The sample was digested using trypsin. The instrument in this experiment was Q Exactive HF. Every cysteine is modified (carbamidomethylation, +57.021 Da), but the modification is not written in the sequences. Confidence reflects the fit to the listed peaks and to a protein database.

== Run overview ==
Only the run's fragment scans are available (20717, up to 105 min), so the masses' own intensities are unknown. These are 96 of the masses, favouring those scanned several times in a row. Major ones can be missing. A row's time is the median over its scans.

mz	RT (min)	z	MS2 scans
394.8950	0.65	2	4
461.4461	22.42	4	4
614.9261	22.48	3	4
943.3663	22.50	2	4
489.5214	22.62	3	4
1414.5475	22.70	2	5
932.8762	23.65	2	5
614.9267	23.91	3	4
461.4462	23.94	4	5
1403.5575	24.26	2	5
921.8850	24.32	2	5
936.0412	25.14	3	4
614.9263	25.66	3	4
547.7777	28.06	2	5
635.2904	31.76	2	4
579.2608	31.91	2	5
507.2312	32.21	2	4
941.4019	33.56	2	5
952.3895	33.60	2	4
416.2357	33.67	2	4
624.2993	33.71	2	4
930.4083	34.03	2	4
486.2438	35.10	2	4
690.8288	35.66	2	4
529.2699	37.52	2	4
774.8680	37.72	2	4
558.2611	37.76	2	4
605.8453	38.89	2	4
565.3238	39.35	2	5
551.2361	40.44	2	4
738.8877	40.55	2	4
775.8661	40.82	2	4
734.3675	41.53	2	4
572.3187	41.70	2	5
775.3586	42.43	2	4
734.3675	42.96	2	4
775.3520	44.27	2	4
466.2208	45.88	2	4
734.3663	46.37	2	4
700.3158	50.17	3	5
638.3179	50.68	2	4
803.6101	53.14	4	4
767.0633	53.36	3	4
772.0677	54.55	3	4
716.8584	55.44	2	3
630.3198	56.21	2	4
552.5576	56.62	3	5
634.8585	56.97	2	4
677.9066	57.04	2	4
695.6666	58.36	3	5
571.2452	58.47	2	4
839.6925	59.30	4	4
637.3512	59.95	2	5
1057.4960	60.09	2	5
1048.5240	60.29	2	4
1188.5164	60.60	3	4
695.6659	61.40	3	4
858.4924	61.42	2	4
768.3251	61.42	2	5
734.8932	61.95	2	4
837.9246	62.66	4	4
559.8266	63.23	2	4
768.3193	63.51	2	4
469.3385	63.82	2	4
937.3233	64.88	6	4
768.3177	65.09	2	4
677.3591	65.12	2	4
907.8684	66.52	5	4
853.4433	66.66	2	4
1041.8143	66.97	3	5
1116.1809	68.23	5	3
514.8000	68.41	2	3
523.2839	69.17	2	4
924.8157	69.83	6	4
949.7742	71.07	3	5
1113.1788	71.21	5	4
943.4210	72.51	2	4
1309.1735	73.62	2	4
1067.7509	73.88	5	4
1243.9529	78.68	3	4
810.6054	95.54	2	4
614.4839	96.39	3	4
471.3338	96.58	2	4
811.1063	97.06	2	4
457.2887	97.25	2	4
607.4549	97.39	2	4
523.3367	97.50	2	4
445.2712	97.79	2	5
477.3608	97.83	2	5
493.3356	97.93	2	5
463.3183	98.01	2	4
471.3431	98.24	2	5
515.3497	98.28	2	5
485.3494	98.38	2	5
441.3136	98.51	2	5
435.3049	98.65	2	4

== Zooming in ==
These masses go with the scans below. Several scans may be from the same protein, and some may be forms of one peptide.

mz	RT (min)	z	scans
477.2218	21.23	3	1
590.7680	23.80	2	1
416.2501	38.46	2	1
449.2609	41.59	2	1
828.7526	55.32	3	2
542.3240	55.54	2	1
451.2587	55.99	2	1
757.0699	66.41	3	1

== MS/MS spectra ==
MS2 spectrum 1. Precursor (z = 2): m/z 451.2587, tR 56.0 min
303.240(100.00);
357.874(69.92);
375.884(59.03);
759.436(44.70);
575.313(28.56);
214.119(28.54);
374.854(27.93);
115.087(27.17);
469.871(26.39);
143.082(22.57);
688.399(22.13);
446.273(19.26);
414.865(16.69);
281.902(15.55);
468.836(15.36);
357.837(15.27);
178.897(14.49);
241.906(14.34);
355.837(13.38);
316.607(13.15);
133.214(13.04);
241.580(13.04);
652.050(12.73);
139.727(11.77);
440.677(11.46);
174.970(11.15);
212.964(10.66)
Ions assigned:
y4 446.273
y5 +E 575.313
y6 +L 688.399
b3 +GGV 214.119
Candidate peptides: {"GGVLEAISR": "probable"}

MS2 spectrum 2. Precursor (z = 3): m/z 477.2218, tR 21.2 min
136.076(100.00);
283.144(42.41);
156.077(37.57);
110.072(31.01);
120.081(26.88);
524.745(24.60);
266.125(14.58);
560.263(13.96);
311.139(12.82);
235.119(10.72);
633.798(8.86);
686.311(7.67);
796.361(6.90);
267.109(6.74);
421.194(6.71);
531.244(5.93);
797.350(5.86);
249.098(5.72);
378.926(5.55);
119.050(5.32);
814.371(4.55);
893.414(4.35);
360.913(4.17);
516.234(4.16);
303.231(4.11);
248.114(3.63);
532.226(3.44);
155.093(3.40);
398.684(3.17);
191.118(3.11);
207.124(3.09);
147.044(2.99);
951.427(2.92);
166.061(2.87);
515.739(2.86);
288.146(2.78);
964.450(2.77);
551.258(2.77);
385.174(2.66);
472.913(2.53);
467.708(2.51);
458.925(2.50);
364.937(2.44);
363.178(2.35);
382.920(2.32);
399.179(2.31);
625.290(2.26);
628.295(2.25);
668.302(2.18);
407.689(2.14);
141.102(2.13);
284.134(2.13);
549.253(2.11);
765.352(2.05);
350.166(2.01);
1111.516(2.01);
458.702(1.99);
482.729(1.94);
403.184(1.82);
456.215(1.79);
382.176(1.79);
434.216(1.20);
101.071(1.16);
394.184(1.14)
Ions assigned:
imm(F) 120.081
imm(Y) 136.076
Candidate peptides: {"AAGAGFYDYPANGR": "possible"}

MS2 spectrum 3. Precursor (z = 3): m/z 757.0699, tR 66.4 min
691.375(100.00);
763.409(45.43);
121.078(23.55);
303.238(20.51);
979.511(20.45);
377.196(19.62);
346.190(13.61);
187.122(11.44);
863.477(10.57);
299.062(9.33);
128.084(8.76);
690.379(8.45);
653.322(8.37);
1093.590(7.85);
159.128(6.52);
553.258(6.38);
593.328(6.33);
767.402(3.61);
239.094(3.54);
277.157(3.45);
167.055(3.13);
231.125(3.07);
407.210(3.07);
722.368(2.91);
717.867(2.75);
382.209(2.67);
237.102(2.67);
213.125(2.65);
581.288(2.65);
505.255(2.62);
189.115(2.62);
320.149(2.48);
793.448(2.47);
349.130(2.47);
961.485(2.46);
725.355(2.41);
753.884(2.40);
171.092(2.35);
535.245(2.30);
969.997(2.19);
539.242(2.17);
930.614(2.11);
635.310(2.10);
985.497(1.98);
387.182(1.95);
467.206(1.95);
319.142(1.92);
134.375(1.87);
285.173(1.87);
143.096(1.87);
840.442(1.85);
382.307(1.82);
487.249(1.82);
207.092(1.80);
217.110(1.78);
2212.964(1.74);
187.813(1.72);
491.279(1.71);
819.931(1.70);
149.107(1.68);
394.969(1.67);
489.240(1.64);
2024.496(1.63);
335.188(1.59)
Ions assigned: nothing assigned
Candidate peptides: no reliable match

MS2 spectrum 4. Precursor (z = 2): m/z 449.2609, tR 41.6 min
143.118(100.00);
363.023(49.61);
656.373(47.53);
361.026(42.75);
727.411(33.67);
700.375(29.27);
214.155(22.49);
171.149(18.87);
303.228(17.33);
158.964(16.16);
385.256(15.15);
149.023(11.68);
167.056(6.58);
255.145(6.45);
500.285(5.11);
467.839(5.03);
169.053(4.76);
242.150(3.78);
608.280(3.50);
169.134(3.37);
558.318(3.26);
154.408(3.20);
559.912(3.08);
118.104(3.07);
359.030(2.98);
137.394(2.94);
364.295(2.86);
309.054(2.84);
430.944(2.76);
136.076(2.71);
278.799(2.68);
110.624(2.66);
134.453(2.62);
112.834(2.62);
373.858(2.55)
Ions assigned:
y3 +LPR 385.256
y6 +AAE 656.373
y7 +A 727.411
b3 +GIA 242.150
y2-NH3 255.145
a2 143.118
a3 214.155
Candidate peptides: {"GIAAAELPR": "probable"}

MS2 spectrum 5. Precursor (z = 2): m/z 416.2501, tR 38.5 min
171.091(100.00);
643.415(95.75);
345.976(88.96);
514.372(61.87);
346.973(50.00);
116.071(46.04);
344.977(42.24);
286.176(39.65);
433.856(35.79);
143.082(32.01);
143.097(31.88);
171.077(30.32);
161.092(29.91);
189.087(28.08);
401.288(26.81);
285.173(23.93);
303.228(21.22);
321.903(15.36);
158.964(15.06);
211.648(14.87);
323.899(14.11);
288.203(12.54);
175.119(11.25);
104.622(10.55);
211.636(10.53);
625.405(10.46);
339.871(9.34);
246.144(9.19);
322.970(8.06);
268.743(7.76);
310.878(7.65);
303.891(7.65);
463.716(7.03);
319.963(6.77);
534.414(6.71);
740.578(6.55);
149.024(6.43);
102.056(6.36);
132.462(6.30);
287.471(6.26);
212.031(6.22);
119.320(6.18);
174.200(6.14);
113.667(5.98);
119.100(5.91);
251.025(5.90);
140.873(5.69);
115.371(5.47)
Ions assigned:
y1 +R 175.119
y2 +L 288.203
y3 +L 401.288
y5 +LE 643.415
b2 +ST 189.087
y5-H2O 625.405
b2-H2O 171.077
a2 161.092
imm(E) 102.056
Candidate peptides: {"STLELLR": "possible"}

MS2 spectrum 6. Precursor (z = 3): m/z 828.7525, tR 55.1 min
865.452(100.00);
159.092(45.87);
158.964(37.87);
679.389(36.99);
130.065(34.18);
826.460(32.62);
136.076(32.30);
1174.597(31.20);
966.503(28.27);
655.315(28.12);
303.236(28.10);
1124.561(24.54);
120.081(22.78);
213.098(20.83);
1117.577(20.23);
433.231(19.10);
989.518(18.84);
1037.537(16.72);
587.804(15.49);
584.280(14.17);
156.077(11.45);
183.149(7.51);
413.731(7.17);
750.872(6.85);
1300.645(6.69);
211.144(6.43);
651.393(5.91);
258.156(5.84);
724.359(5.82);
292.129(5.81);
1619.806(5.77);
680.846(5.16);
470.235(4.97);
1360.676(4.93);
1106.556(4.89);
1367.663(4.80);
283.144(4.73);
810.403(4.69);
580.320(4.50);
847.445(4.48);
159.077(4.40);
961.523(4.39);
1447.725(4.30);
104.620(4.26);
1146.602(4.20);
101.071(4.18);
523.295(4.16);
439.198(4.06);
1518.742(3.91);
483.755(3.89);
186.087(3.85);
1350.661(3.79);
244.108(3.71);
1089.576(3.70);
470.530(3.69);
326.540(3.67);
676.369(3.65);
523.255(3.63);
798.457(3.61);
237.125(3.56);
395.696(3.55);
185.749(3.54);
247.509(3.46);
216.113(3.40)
Ions assigned:
y1 +H 156.077
y2 +G 213.098
y5 +GSL 470.235
y6 +N 584.280
y7 +A 655.315
y9 +PI 865.452
y9++ 433.231
y10 +T 966.503
y10++ 483.755
y11 +A 1037.537
y12 +S 1124.561
y14 +GW 1367.663
b2 +RT 258.156
b5 +PPA 523.295
b6 +G 580.320
b7 +V 679.389
b8 +F 826.460
b8++ 413.731
b9 +Y 989.518
b10 +Q 1117.577
b11 +G 1174.597
b11++ 587.804
b12 +W 1360.676
b12++ 680.846
b13 +S 1447.725
b13++ 724.359
b14 +A 1518.742
b15 +T 1619.806
b15++ 810.403
y9-H2O 847.445
y12-H2O 1106.556
b14-H2O++ 750.872
a7 651.393
a8 798.457
a9 961.523
a10 1089.576
a11 1146.602
internal SA 159.077
internal PI-CO 183.149
internal QG 186.087
internal PI 211.144
internal GW-CO 216.113
internal GW 244.108
internal YQ 292.129
internal FYQ 439.198
imm(Q) 101.071
imm(F) 120.081
imm(Y) 136.076
imm(W) 159.092
Candidate peptides: {"RTPPAGVFYQGWSATPIANGSLGH": "confident"}

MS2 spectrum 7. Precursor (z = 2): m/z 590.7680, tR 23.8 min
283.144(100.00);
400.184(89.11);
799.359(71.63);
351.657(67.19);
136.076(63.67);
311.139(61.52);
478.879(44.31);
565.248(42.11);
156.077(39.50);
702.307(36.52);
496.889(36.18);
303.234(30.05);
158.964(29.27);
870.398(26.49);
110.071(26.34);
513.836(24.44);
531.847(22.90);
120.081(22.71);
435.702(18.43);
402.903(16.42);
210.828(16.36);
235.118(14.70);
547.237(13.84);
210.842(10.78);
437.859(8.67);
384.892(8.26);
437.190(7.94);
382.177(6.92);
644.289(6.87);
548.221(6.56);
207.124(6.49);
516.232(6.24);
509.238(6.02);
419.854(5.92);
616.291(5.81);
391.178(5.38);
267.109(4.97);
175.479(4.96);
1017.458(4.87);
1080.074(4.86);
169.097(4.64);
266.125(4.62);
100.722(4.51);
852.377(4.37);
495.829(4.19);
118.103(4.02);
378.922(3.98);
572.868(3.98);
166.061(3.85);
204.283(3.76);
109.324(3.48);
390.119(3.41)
Ions assigned: nothing assigned
Candidate peptides: none found

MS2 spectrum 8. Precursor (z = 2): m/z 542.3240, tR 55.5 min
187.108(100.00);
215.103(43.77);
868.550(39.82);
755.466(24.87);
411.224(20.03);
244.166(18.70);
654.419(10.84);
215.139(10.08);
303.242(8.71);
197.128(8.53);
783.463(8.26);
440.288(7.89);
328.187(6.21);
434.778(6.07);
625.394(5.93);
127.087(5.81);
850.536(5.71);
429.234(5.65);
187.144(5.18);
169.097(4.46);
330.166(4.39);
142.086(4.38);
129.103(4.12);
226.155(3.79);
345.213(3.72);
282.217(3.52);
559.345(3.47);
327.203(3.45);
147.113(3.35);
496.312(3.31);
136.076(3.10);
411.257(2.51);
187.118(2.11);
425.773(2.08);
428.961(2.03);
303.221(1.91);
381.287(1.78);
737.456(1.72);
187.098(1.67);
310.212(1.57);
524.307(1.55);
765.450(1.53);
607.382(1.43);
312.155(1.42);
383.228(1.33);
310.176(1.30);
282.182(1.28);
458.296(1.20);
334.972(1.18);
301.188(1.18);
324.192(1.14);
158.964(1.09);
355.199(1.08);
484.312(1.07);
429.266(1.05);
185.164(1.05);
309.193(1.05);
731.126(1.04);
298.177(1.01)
Ions assigned: nothing assigned
Candidate peptides: unassigned

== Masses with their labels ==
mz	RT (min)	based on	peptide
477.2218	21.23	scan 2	AAGAGFYDYPANGR (uncertain)
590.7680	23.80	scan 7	not assigned
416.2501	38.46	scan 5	STLELLR (only a guess)
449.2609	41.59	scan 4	GIAAAELPR
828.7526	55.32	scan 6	RTPPAGVFYQGWSATPIANGSLGH
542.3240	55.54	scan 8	not assigned
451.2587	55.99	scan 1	GGVLEAISR
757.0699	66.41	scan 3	not assigned